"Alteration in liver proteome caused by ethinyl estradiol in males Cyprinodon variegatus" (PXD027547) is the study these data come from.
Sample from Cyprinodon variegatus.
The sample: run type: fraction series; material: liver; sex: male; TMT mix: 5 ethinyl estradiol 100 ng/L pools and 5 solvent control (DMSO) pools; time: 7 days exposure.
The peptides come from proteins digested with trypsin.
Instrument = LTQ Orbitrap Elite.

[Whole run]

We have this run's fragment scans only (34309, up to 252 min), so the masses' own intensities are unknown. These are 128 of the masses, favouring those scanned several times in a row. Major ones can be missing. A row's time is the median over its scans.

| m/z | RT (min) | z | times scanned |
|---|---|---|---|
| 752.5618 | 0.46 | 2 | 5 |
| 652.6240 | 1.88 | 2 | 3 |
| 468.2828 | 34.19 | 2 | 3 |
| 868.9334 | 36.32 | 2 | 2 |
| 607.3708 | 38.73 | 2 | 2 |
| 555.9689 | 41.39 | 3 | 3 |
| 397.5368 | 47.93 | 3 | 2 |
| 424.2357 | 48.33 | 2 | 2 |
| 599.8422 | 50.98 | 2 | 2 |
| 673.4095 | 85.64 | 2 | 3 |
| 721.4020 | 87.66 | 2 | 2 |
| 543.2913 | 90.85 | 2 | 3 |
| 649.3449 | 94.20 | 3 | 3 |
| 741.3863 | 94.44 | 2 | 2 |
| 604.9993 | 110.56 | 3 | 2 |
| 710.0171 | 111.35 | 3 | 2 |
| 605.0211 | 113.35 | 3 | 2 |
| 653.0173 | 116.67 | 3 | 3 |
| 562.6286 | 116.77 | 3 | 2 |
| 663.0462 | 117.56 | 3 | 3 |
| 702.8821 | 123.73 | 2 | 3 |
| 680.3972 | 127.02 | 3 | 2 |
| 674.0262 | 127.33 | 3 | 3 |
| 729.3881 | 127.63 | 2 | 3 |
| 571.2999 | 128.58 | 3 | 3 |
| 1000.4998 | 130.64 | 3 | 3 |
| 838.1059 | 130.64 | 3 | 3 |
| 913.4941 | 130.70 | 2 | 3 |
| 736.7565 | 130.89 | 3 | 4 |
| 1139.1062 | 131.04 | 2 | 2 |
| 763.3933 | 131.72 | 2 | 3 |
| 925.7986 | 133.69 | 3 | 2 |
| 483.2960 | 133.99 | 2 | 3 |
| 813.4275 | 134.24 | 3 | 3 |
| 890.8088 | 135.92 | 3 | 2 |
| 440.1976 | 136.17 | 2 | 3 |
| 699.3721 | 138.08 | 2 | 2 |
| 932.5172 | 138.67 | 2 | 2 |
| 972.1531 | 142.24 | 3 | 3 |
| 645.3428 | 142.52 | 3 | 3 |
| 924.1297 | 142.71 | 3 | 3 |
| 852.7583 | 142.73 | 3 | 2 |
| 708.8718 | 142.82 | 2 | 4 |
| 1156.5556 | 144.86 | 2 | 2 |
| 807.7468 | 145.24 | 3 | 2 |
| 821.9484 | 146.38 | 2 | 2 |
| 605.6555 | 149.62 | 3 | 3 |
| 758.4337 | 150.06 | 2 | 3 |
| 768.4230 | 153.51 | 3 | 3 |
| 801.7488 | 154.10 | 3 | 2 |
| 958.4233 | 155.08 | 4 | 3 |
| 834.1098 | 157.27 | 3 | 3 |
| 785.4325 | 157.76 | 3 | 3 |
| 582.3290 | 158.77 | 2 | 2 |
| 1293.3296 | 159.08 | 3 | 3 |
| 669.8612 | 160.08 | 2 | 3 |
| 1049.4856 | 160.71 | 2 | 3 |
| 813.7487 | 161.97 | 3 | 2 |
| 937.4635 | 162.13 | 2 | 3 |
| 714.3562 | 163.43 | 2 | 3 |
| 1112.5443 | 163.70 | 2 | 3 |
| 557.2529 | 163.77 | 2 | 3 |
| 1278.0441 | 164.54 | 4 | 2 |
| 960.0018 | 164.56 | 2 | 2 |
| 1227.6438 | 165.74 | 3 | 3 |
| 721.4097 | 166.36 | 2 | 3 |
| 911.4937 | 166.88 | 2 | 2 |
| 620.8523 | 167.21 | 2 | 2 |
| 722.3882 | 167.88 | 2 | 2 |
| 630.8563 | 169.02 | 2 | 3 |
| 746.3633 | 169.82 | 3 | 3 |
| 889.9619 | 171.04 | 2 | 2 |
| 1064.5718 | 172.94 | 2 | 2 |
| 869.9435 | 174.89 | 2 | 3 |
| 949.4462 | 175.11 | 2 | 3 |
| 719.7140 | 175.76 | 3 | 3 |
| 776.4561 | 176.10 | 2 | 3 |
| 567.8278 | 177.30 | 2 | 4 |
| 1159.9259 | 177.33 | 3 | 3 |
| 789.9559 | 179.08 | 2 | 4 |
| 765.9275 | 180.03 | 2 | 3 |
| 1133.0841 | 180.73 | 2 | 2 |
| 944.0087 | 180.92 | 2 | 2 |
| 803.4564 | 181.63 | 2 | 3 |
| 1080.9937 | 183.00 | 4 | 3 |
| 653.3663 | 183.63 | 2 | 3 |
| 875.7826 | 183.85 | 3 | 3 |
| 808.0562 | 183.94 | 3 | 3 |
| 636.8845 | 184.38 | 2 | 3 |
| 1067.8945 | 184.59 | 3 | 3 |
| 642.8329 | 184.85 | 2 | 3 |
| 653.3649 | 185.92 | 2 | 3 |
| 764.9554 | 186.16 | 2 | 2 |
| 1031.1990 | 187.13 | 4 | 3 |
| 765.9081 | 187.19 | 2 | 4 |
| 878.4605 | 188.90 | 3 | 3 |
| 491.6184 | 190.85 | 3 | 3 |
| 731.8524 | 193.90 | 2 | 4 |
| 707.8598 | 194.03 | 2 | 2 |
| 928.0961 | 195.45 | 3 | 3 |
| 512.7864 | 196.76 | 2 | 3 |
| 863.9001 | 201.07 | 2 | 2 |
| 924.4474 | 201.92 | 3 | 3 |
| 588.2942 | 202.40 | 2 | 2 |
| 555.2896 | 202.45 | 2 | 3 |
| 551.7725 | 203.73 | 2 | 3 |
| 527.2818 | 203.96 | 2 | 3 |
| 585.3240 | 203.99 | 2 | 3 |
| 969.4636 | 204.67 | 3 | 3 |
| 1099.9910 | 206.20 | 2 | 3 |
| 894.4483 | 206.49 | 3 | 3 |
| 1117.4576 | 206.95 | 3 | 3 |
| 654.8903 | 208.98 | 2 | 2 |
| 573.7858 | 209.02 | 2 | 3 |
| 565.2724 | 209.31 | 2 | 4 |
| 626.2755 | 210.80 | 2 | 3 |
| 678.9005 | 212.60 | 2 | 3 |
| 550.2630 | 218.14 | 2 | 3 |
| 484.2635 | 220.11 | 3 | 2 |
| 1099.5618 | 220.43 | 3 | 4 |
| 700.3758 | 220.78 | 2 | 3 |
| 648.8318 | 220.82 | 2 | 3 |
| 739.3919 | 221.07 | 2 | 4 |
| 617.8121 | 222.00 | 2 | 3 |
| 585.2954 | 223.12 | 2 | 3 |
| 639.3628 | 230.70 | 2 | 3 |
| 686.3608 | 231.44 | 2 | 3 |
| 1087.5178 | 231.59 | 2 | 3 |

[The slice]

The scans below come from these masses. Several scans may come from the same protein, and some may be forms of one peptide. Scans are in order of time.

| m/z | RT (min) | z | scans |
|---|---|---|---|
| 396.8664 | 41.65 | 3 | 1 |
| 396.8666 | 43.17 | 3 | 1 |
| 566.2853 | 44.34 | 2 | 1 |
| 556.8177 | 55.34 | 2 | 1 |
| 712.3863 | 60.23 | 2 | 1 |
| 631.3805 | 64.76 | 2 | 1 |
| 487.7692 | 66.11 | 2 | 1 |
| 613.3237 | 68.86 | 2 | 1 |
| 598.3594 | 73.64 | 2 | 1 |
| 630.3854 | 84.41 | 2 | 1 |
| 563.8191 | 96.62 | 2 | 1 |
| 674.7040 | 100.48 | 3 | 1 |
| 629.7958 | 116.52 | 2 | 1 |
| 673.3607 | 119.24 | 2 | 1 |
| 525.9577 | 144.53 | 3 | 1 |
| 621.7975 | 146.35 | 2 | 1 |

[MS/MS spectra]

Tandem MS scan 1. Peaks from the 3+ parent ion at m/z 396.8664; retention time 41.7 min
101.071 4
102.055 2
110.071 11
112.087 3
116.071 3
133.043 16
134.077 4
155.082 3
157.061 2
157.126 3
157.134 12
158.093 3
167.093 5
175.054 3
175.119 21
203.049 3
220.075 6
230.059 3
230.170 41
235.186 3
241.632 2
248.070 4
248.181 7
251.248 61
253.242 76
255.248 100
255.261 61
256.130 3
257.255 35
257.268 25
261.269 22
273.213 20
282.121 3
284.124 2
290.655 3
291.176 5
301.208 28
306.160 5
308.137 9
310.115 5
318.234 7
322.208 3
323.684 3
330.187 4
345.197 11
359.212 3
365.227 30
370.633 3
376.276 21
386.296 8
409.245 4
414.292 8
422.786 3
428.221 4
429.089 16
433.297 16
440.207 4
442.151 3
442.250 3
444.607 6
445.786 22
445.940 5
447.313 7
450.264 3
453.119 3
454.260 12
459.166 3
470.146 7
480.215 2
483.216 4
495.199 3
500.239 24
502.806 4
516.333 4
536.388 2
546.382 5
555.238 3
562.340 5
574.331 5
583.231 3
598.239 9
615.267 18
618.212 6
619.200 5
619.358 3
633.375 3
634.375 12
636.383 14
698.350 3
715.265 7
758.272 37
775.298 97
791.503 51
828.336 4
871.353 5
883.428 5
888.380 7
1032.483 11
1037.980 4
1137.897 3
Interpreted peaks: {"110.071": "imm. H", "112.087": "imm. R-NH3", "133.043": "imm. C(cam)", "158.093": "y1-NH3", "175.119": "y1", "230.170": "whole tag", "273.213": "a1", "301.208": "b1", "306.160": "y2", "308.137": "y4²⁺", "386.296": "a2", "414.292": "b2", "470.146": "internal C(cam)DH(cam)", "483.216": "y3-NH3", "500.239": "y3", "583.231": "internal IC(cam)DH(cam)", "598.239": "y4-NH3", "615.267": "y4", "758.272": "y5-NH3", "775.298": "y5", "871.353": "y6-NH3", "883.428": "b5", "888.380": "y6"}
Assignment: (tmt)-AIC(cam)DH(cam)MR, medium
Source protein: Malate dehydrogenase (A0A3Q2D570), if the peptide is right

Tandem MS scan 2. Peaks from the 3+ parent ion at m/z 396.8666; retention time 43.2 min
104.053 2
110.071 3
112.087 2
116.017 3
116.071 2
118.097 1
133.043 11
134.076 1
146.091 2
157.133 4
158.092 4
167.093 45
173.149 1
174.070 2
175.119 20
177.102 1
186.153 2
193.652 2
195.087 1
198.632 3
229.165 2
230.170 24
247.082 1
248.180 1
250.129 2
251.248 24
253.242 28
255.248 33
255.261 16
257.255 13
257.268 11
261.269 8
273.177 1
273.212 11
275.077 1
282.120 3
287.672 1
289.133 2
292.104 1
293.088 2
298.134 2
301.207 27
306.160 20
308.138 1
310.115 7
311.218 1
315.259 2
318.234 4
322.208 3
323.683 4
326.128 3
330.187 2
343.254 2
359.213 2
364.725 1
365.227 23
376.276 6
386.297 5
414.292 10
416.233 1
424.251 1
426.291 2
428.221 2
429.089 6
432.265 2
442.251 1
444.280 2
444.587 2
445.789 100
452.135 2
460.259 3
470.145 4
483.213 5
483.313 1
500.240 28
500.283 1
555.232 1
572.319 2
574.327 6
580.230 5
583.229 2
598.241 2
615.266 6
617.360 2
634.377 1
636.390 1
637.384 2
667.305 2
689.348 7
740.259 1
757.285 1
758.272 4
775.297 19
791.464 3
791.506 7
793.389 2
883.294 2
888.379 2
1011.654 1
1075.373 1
Interpreted peaks: {"104.053": "imm. M", "110.071": "imm. H", "112.087": "imm. R-NH3", "133.043": "imm. C(cam)", "158.092": "y1-NH3", "175.119": "y1", "230.170": "whole tag", "273.212": "a1", "289.133": "y2-NH3", "301.207": "b1", "306.160": "y2", "308.138": "y4²⁺", "386.297": "a2", "414.292": "b2", "470.145": "internal C(cam)DH(cam)", "483.213": "y3-NH3", "500.240": "y3", "574.327": "b3", "583.229": "internal IC(cam)DH(cam)", "598.241": "y4-NH3", "615.266": "y4", "689.348": "b4", "757.285": "y5-H2O", "758.272": "y5-NH3", "775.297": "y5", "888.379": "y6"}
Assignment: (tmt)-AIC(cam)DH(cam)MR, medium
Source protein: Malate dehydrogenase (A0A3Q2D570), if the peptide is right

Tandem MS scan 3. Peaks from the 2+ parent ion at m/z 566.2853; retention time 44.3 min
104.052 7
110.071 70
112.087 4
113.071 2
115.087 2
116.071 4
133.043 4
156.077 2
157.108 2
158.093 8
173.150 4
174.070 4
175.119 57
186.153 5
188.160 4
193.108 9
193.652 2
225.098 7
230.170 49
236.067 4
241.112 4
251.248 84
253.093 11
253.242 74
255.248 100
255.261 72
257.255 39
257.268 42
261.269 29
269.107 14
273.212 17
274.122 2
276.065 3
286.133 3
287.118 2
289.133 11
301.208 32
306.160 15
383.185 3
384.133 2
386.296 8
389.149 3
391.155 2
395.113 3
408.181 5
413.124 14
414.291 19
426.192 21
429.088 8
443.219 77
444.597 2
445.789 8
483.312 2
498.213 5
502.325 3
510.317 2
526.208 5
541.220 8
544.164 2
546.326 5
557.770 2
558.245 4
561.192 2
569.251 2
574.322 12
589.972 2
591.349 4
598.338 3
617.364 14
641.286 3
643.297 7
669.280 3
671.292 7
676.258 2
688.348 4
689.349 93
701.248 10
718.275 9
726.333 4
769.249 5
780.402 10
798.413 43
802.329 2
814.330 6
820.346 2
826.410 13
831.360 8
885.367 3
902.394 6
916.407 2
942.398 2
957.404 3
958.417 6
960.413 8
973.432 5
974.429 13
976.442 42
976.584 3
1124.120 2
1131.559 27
Interpreted peaks: {"104.052": "imm. M", "110.071": "imm. H", "112.087": "imm. R-NH3", "133.043": "imm. C(cam)", "157.108": "y1-H2O", "158.093": "y1-NH3", "175.119": "y1", "230.170": "whole tag", "273.212": "a1", "289.133": "y2-NH3", "301.208": "b1", "306.160": "y2", "384.133": "internal DHM", "386.296": "a2", "389.149": "internal IC(cam)D", "413.124": "internal C(cam)DH", "414.291": "b2", "426.192": "y3-NH3", "443.219": "y3", "526.208": "internal IC(cam)DH", "541.220": "y4-NH3", "544.164": "internal C(cam)DHM", "546.326": "a3", "557.770": "parent-NH3²⁺", "558.245": "y4", "574.322": "b3", "689.349": "b4", "701.248": "y5-NH3", "718.275": "y5", "798.413": "a5", "814.330": "y6-NH3", "826.410": "b5", "831.360": "y6", "1131.559": "parent"}
Assignment: (tmt)-AIC(cam)DHMR, high
Source protein: Malate dehydrogenase (A0A3Q2D570)

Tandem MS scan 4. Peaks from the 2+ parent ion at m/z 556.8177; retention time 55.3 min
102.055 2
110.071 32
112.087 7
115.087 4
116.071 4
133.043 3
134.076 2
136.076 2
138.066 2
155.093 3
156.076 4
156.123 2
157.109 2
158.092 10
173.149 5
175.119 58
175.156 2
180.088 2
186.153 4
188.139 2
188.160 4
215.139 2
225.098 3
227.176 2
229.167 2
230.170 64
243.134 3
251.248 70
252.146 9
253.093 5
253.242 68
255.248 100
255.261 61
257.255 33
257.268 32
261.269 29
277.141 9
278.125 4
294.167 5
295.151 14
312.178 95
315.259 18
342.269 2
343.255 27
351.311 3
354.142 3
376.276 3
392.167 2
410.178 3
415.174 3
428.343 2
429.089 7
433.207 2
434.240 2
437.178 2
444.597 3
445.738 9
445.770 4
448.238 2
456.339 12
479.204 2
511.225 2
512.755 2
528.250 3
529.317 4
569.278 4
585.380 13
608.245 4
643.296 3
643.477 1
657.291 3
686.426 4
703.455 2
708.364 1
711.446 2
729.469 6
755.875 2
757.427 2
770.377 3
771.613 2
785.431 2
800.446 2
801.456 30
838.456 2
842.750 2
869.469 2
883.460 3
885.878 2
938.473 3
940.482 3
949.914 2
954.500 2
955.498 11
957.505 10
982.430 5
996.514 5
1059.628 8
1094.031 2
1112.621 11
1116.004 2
Interpreted peaks: {"102.055": "imm. E", "110.071": "imm. H", "112.087": "imm. R-NH3", "157.109": "y1-H2O", "158.092": "y1-NH3", "175.119": "y1", "230.170": "whole tag", "294.167": "y2-H2O", "295.151": "y2-NH3", "312.178": "y2", "315.259": "a1", "343.255": "b1", "354.142": "internal TDH", "410.178": "y3-NH3", "428.343": "a2", "456.339": "b2", "511.225": "y4-NH3", "528.250": "y4", "585.380": "b3", "657.291": "y5", "686.426": "b4", "770.377": "y6", "801.456": "b5", "1112.621": "parent"}
Assignment: (tmt)-LLETDHR, fairly high
Source protein: Cytochrome c oxidase subunit 2 (COX2, A0A0N9LUI6)

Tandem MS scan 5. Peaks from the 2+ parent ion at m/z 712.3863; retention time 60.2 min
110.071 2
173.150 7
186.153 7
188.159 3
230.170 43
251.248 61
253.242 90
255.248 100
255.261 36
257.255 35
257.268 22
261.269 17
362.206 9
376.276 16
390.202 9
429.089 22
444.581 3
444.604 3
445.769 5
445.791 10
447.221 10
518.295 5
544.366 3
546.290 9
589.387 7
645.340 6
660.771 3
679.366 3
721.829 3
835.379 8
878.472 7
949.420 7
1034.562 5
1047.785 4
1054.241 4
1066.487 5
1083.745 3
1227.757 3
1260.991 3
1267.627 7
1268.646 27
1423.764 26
Interpreted peaks: {"230.170": "whole tag", "362.206": "a1", "376.276": "y1", "390.202": "b1", "447.221": "b2", "518.295": "a3", "546.290": "b3", "589.387": "y3", "835.379": "b6", "878.472": "y6", "949.420": "b7", "1034.562": "y8", "1423.764": "parent"}
Assignment: (tmt)-C(cam)GVSSN(deam)NVK(tmt), medium
Source protein: Malate dehydrogenase (A0A3Q2D570), if the peptide is right

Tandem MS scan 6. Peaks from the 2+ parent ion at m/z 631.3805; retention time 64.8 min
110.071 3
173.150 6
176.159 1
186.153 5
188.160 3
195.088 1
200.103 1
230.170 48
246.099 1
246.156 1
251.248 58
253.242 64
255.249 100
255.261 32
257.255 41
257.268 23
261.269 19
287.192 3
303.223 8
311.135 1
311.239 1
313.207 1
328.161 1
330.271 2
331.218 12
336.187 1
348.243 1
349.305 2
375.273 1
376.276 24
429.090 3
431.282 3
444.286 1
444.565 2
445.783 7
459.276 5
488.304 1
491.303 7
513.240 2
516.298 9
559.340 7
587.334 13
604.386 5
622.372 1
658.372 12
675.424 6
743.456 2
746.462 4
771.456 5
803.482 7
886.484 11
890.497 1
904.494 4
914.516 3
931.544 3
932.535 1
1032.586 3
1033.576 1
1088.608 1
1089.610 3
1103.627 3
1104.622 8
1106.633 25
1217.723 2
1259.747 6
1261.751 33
Interpreted peaks: {"200.103": "internal GAA", "230.170": "whole tag", "303.223": "a1", "328.161": "internal QGAA", "331.218": "b1", "376.276": "y1", "431.282": "a2", "459.276": "b2", "488.304": "a3", "491.303": "y2", "516.298": "b3", "559.340": "a4", "587.334": "b4", "604.386": "y3", "622.372": "parent-H2O²⁺", "658.372": "b5", "675.424": "y4", "743.456": "a6", "746.462": "y5", "771.456": "b6", "803.482": "y6", "886.484": "b7", "914.516": "y7-NH3", "931.544": "y7", "1261.751": "parent"}
Assignment: (tmt)-TQGAALDK(tmt), high
Source protein: Malate dehydrogenase (A0A3Q2D570)

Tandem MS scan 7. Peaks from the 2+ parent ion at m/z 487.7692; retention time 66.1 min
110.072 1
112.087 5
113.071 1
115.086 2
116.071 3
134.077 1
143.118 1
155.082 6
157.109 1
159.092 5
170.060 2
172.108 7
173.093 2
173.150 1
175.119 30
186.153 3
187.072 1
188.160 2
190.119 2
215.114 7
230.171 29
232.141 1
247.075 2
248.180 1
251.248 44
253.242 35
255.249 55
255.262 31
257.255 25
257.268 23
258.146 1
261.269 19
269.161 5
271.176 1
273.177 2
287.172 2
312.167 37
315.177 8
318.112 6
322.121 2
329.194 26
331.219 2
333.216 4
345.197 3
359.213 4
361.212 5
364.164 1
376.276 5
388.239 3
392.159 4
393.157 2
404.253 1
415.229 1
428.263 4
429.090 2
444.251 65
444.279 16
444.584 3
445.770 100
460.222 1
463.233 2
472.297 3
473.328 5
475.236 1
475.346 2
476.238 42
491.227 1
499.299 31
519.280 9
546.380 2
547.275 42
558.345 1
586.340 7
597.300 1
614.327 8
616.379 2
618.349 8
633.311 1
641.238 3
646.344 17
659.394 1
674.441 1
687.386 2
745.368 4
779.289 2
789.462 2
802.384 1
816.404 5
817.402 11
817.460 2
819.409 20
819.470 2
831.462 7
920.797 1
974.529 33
Interpreted peaks: {"112.087": "imm. R-NH3", "157.109": "y1-H2O", "175.119": "y1", "215.114": "y2-NH3", "230.171": "whole tag", "232.141": "y2", "312.167": "y3-NH3", "329.194": "y3", "333.216": "a1", "361.212": "b1", "428.263": "y4", "476.238": "b2", "499.299": "y5", "519.280": "a3", "547.275": "b3", "597.300": "y6-NH3", "614.327": "y6", "618.349": "a4", "646.344": "b4", "974.529": "parent"}
Assignment: (tmt)-MDAVPGR, high
Source protein: Cytochrome c oxidase subunit 2 (COX2, A0A0N9LUI6)

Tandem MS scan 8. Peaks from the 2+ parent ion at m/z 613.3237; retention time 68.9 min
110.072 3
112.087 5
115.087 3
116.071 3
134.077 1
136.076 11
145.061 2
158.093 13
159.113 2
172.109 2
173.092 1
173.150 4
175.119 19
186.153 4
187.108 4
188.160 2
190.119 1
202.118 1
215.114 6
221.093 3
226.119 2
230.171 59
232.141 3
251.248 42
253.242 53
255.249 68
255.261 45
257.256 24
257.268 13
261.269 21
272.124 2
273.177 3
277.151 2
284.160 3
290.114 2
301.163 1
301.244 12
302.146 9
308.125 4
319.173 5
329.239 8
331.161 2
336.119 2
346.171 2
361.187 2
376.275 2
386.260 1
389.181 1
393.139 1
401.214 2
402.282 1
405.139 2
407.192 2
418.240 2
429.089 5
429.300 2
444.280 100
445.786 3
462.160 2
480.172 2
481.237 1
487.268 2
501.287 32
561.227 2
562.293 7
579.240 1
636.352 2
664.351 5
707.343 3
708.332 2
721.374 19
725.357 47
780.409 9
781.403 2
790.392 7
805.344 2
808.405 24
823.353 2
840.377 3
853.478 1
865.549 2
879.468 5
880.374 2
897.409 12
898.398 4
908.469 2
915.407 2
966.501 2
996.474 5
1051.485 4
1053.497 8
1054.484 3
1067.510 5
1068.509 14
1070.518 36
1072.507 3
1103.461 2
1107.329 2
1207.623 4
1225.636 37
Interpreted peaks: {"112.087": "imm. R-NH3", "136.076": "imm. Y", "158.093": "y1-NH3", "175.119": "y1", "215.114": "y2-NH3", "230.171": "whole tag", "232.141": "y2", "290.114": "internal YGS-H2O", "301.163": "y3-H2O", "301.244": "a1", "302.146": "y3-NH3", "308.125": "internal YGS", "319.173": "y3", "329.239": "b1", "331.161": "internal GSVS", "336.119": "internal GDY", "386.260": "b2", "393.139": "internal GDYG", "401.214": "y4-NH3", "407.192": "internal YGSV", "418.240": "y4", "487.268": "y5-H2O", "501.287": "b3", "562.293": "y6", "636.352": "a4", "664.351": "b4", "707.343": "y7-H2O", "708.332": "y7-NH3", "721.374": "b5", "725.357": "y7", "780.409": "a6", "790.392": "b6-H2O", "808.405": "b6", "823.353": "y8-NH3", "840.377": "y8", "880.374": "y9-NH3", "897.409": "y9", "1225.636": "parent"}
Assignment: (tmt)-VGDYGSVSGR, high
Source protein: Cathepsin Z (A0A3Q2CNV9)

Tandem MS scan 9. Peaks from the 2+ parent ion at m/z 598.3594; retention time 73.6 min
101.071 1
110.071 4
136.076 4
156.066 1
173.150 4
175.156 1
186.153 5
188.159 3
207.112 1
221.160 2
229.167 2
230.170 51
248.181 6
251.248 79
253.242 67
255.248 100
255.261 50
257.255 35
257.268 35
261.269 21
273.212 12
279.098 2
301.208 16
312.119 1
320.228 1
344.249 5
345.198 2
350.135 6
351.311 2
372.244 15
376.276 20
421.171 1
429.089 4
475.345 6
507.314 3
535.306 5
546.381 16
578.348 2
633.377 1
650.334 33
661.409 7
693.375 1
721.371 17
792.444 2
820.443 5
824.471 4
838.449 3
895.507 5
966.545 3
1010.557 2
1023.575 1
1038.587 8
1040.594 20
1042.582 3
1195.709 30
Interpreted peaks: {"136.076": "imm. Y", "230.170": "whole tag", "273.212": "a1", "301.208": "b1", "344.249": "a2", "350.135": "internal AYD", "372.244": "b2", "376.276": "y1", "421.171": "internal AYDA", "475.345": "y2", "507.314": "a3", "535.306": "b3", "546.381": "y3", "650.334": "b4", "661.409": "y4", "693.375": "a5", "721.371": "b5", "792.444": "a6", "820.443": "b6", "824.471": "y5", "895.507": "y6", "1195.709": "parent"}
Assignment: (tmt)-AAYDAVK(tmt), high
Source protein: Malate dehydrogenase (A0A3Q2D570)

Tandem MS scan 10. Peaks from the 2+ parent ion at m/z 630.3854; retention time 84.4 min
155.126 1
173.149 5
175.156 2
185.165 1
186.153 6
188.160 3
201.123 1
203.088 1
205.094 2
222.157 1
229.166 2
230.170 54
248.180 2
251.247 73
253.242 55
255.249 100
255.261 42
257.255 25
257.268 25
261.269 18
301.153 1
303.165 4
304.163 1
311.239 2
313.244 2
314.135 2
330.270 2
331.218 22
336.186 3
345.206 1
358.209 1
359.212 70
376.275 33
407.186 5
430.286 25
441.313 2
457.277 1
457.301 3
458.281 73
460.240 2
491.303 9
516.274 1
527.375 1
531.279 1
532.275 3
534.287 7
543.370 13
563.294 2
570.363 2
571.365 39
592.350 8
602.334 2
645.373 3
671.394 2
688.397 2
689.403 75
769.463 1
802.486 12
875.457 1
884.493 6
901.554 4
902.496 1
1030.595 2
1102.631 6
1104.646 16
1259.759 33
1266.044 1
Interpreted peaks: {"230.170": "whole tag", "314.135": "internal PTD", "331.218": "a1", "345.206": "y4²⁺", "359.212": "b1", "376.275": "y1", "430.286": "a2", "458.281": "b2", "491.303": "y2", "543.370": "a3", "571.365": "b3", "592.350": "y3", "671.394": "y4-H2O", "689.403": "y4", "769.463": "b5", "802.486": "y5", "884.493": "b6", "901.554": "y6", "1259.759": "parent"}
Assignment: (tmt)-EVIPTDK(tmt), high
Source protein: Malate dehydrogenase (A0A3Q2D570)

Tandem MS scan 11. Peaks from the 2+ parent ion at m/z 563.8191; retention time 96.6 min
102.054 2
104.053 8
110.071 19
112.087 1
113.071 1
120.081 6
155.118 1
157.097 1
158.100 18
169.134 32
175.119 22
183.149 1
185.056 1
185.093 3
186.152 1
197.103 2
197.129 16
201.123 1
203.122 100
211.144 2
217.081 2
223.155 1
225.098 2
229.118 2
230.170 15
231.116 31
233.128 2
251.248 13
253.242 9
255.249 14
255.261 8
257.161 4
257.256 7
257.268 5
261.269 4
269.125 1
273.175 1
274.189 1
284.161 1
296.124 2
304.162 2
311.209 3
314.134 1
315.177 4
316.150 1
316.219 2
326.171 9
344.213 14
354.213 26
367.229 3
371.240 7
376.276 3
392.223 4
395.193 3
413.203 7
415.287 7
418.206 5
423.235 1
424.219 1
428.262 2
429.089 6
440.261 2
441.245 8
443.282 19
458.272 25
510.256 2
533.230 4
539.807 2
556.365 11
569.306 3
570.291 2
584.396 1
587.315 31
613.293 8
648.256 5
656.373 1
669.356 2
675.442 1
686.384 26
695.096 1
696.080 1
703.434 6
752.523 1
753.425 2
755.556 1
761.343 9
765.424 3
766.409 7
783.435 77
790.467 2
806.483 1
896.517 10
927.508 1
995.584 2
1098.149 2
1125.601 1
Interpreted peaks: {"102.054": "imm. E", "104.053": "imm. M", "112.087": "imm. R-NH3", "157.097": "internal SP-CO", "169.134": "internal PV-CO", "175.119": "y1", "183.149": "internal IP-CO", "185.093": "internal SP", "197.129": "internal PV", "201.123": "internal VE-CO", "203.122": "a2", "211.144": "internal IP", "217.081": "internal ES", "229.118": "internal VE", "231.116": "b2", "257.161": "y2-NH3", "274.189": "y2", "284.161": "internal SPV", "296.124": "internal ESP-H2O", "314.134": "internal ESP", "316.150": "internal VES", "326.171": "internal PVE", "354.213": "y3-NH3", "371.240": "y3", "392.223": "y7²⁺", "413.203": "internal PVES", "440.261": "y4-H2O", "458.272": "y4", "510.256": "internal PVESP", "569.306": "y5-H2O", "570.291": "y5-NH3", "587.315": "y5", "686.384": "y6", "765.424": "y7-H2O", "766.409": "y7-NH3", "783.435": "y7", "896.517": "y8", "995.584": "y9"}
Assignment: MVIPVESPVR, high
Source protein: Cytochrome c oxidase subunit 2 (COX2, A0A0N9LUI6)

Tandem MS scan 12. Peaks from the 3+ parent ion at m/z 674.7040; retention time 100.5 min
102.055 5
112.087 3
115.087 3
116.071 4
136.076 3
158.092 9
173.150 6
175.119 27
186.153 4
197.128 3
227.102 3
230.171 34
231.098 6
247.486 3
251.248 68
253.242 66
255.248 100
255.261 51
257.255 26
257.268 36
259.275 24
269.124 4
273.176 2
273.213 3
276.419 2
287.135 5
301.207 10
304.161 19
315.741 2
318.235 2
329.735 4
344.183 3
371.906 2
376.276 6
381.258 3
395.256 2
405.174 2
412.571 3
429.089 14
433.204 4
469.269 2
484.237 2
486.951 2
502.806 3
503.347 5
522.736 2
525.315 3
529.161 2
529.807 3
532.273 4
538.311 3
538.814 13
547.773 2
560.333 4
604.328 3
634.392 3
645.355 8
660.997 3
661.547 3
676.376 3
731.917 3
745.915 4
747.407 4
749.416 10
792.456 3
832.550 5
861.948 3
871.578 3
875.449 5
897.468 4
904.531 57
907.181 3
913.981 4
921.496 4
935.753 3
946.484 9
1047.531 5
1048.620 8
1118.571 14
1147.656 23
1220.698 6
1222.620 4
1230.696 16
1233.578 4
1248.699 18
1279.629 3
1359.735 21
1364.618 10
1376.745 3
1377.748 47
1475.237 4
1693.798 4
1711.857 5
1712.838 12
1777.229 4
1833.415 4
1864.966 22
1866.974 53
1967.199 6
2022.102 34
Interpreted peaks: {"102.055": "imm. E", "112.087": "imm. R-NH3", "158.092": "y1-NH3", "175.119": "y1", "230.171": "whole tag", "273.213": "a1", "287.135": "y2-NH3", "301.207": "b1", "304.161": "y2", "329.735": "b2²⁺", "344.183": "internal TEL", "395.256": "b3²⁺", "433.204": "y3", "529.807": "b6-H2O²⁺", "532.273": "y4", "538.814": "b6²⁺", "604.328": "internal K(tmt)MD", "645.355": "y5", "745.915": "b10²⁺", "875.449": "y7", "904.531": "b4", "946.484": "y8", "1047.531": "y9", "1118.571": "y10", "1147.656": "b7", "1230.696": "b8-H2O", "1248.699": "b8", "1359.735": "b9-H2O", "1377.748": "b9", "2022.102": "parent"}
Assignment: (tmt)-AK(tmt)MDATATELVEER, high
Source protein: Malate dehydrogenase (A0A3Q2D570)

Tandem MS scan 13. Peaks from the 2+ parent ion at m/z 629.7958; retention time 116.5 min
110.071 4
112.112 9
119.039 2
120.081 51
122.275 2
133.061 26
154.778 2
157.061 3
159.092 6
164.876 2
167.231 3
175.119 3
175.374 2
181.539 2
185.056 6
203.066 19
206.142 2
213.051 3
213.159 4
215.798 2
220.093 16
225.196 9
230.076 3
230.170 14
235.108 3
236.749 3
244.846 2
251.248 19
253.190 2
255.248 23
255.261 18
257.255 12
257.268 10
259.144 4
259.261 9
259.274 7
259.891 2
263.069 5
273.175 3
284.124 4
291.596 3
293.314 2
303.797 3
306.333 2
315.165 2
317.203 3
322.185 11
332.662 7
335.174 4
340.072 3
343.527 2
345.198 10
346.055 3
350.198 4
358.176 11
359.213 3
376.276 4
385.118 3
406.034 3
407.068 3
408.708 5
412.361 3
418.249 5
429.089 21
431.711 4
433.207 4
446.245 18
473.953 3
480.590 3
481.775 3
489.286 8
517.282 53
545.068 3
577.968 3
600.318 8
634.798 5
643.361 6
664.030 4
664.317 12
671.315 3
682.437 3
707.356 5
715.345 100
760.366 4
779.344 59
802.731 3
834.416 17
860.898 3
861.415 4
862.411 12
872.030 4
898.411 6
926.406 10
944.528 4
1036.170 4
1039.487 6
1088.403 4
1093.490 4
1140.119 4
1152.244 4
Interpreted peaks: {"120.081": "imm. F", "133.061": "y1", "203.066": "y2-NH3", "220.093": "y2", "230.170": "whole tag", "315.165": "y3-H2O", "317.203": "a1", "345.198": "b1", "418.249": "a2", "446.245": "b2", "489.286": "a3", "517.282": "b3", "600.318": "b4-CH4SO", "664.317": "b4", "715.345": "b5-CH4SO", "779.344": "b5", "862.411": "b6-CH4SO", "926.406": "b6", "1039.487": "b7"}
Assignment: (tmt)-DTAM(ox)DFLSN, high
Source protein: Malate dehydrogenase (A0A3Q2D570)

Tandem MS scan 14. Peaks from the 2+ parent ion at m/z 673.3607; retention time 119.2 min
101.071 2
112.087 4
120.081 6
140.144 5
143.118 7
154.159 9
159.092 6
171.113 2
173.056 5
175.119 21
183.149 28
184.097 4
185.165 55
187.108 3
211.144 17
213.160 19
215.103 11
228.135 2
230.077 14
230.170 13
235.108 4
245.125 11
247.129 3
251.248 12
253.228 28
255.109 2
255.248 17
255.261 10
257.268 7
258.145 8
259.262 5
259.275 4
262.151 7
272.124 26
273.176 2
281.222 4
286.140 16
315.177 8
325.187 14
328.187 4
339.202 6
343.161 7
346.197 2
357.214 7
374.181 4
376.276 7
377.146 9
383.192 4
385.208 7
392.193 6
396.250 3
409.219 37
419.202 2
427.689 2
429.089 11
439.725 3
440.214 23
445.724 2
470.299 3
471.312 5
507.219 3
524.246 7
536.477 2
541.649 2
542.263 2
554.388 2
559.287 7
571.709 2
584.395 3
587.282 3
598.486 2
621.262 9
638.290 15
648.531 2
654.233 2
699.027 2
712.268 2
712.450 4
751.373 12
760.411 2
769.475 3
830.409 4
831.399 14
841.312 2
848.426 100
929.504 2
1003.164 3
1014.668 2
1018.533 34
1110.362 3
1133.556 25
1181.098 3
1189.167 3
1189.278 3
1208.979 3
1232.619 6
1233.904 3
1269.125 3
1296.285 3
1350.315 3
Interpreted peaks: {"112.087": "imm. R-NH3", "120.081": "imm. F", "143.118": "internal GL-CO", "171.113": "internal GL", "173.056": "internal DG", "175.119": "y1", "183.149": "internal LP-CO", "185.165": "a2", "187.108": "internal VD-CO", "211.144": "internal LP", "213.160": "b2", "215.103": "internal VD", "228.135": "internal IN", "230.077": "internal ND", "235.108": "internal FS", "245.125": "y2-NH3", "262.151": "y2", "272.124": "internal VDG", "286.140": "internal DGL", "325.187": "internal PIN", "328.187": "b3", "343.161": "internal IND", "357.214": "a4", "377.146": "internal NDF", "383.192": "internal DGLP", "385.208": "b4", "392.193": "y3-NH3", "409.219": "y3", "440.214": "internal PIND", "507.219": "y4-NH3", "524.246": "y4", "587.282": "internal PINDF", "621.262": "y5-NH3", "638.290": "y5", "751.373": "y6", "830.409": "y7-H2O", "831.399": "y7-NH3", "848.426": "y7", "1018.533": "y9", "1133.556": "y10", "1232.619": "y11"}
Assignment: IVDGLPINDFSR, high
Source protein: Malate dehydrogenase (A0A3Q2D570)

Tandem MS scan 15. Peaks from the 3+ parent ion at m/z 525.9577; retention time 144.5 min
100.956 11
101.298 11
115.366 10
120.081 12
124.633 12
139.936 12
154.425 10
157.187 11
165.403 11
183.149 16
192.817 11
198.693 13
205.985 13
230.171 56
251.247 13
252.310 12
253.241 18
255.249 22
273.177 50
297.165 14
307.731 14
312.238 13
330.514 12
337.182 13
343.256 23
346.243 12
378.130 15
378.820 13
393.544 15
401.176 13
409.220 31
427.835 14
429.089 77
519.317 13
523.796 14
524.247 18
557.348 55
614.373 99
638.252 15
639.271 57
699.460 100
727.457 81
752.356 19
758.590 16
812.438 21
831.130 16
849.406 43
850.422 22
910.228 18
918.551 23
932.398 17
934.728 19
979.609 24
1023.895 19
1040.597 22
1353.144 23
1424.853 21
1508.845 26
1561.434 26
Interpreted peaks: {"120.081": "imm. F", "230.171": "whole tag", "343.256": "b1", "378.130": "internal N(deam)DF", "409.220": "y3", "524.247": "y4", "557.348": "b3", "614.373": "b4", "639.271": "y5", "699.460": "a5", "727.457": "b5", "752.356": "y6", "849.406": "y7"}
Assignment: (tmt)-IVDGLPIN(deam)DFSR, high
Source protein: Malate dehydrogenase (A0A3Q2D570)

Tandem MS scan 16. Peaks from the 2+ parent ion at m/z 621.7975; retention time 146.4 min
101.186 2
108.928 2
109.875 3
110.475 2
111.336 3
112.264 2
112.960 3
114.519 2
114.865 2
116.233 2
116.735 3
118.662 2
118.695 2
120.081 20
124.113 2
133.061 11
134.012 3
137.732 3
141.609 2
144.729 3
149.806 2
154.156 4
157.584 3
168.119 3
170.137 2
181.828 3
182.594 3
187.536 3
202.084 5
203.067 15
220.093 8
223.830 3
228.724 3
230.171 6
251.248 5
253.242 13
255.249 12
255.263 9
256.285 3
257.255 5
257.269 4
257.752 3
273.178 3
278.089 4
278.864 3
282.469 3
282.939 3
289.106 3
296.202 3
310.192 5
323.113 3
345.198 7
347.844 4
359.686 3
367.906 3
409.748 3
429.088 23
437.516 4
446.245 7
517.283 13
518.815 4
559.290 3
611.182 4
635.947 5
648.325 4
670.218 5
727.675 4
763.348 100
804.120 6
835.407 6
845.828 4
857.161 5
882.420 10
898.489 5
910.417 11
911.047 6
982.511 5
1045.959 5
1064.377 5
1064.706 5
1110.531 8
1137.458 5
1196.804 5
Compared with scan 13, the neutral mass is about 16.00 Da lighter. Shared peaks include scan 13's b1, b2, b3, y1 and y2. Moved by the same mass: that scan's b4 to 648.325, b5 to 763.348, b6 to 910.417.
Interpreted peaks: {"120.081": "imm. F", "133.061": "y1", "202.084": "y2-H2O", "203.067": "y2-NH3", "220.093": "y2", "230.171": "whole tag", "345.198": "b1", "446.245": "b2", "517.283": "b3", "648.325": "b4", "763.348": "b5", "882.420": "a6", "910.417": "b6", "1110.531": "b8"}
Assignment: (tmt)-DTAMDFLSN, high
Source protein: Malate dehydrogenase (A0A3Q2D570)

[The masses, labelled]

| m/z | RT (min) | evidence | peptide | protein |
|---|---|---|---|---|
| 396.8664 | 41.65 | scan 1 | (tmt)-AIC(cam)DH(cam)MR (uncertain) | Malate dehydrogenase (A0A3Q2D570), if the peptide is right |
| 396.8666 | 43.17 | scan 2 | (tmt)-AIC(cam)DH(cam)MR (uncertain) | Malate dehydrogenase (A0A3Q2D570), if the peptide is right |
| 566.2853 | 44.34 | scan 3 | (tmt)-AIC(cam)DHMR | Malate dehydrogenase (A0A3Q2D570) |
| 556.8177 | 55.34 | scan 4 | (tmt)-LLETDHR | COX2 |
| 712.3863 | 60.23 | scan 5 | (tmt)-C(cam)GVSSN(deam)NVK(tmt) (uncertain) | Malate dehydrogenase (A0A3Q2D570), if the peptide is right |
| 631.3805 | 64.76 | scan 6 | (tmt)-TQGAALDK(tmt) | Malate dehydrogenase (A0A3Q2D570) |
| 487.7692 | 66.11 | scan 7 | (tmt)-MDAVPGR | COX2 |
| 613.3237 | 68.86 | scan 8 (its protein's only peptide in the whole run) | (tmt)-VGDYGSVSGR | Cathepsin Z (A0A3Q2CNV9) (rests on one peptide) |
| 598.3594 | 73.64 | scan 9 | (tmt)-AAYDAVK(tmt) | Malate dehydrogenase (A0A3Q2D570) |
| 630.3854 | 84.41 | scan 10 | (tmt)-EVIPTDK(tmt) | Malate dehydrogenase (A0A3Q2D570) |
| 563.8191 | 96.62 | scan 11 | MVIPVESPVR | COX2 |
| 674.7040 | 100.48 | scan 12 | (tmt)-AK(tmt)MDATATELVEER | Malate dehydrogenase (A0A3Q2D570) |
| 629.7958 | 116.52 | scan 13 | (tmt)-DTAM(ox)DFLSN | Malate dehydrogenase (A0A3Q2D570) |
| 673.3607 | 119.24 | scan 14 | IVDGLPINDFSR | Malate dehydrogenase (A0A3Q2D570) |
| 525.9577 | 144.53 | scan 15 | (tmt)-IVDGLPIN(deam)DFSR | Malate dehydrogenase (A0A3Q2D570) |
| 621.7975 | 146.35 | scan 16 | (tmt)-DTAMDFLSN | Malate dehydrogenase (A0A3Q2D570) |

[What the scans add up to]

- Scans 3, 6, 9, 10, 12, 13, 14, 15 and 16: 7 peptides of Malate dehydrogenase (A0A3Q2D570). These scans cover residues 84-90, 128-135, 225-231, 266-272 and 316-350 of its 350 residues. Scans 1, 2 and 5 may belong here too.
- Scans 4, 7 and 11: 3 peptides of Cytochrome c oxidase subunit 2 (COX2, A0A0N9LUI6). These scans cover residues 135-151 and 172-178 of its 230 residues.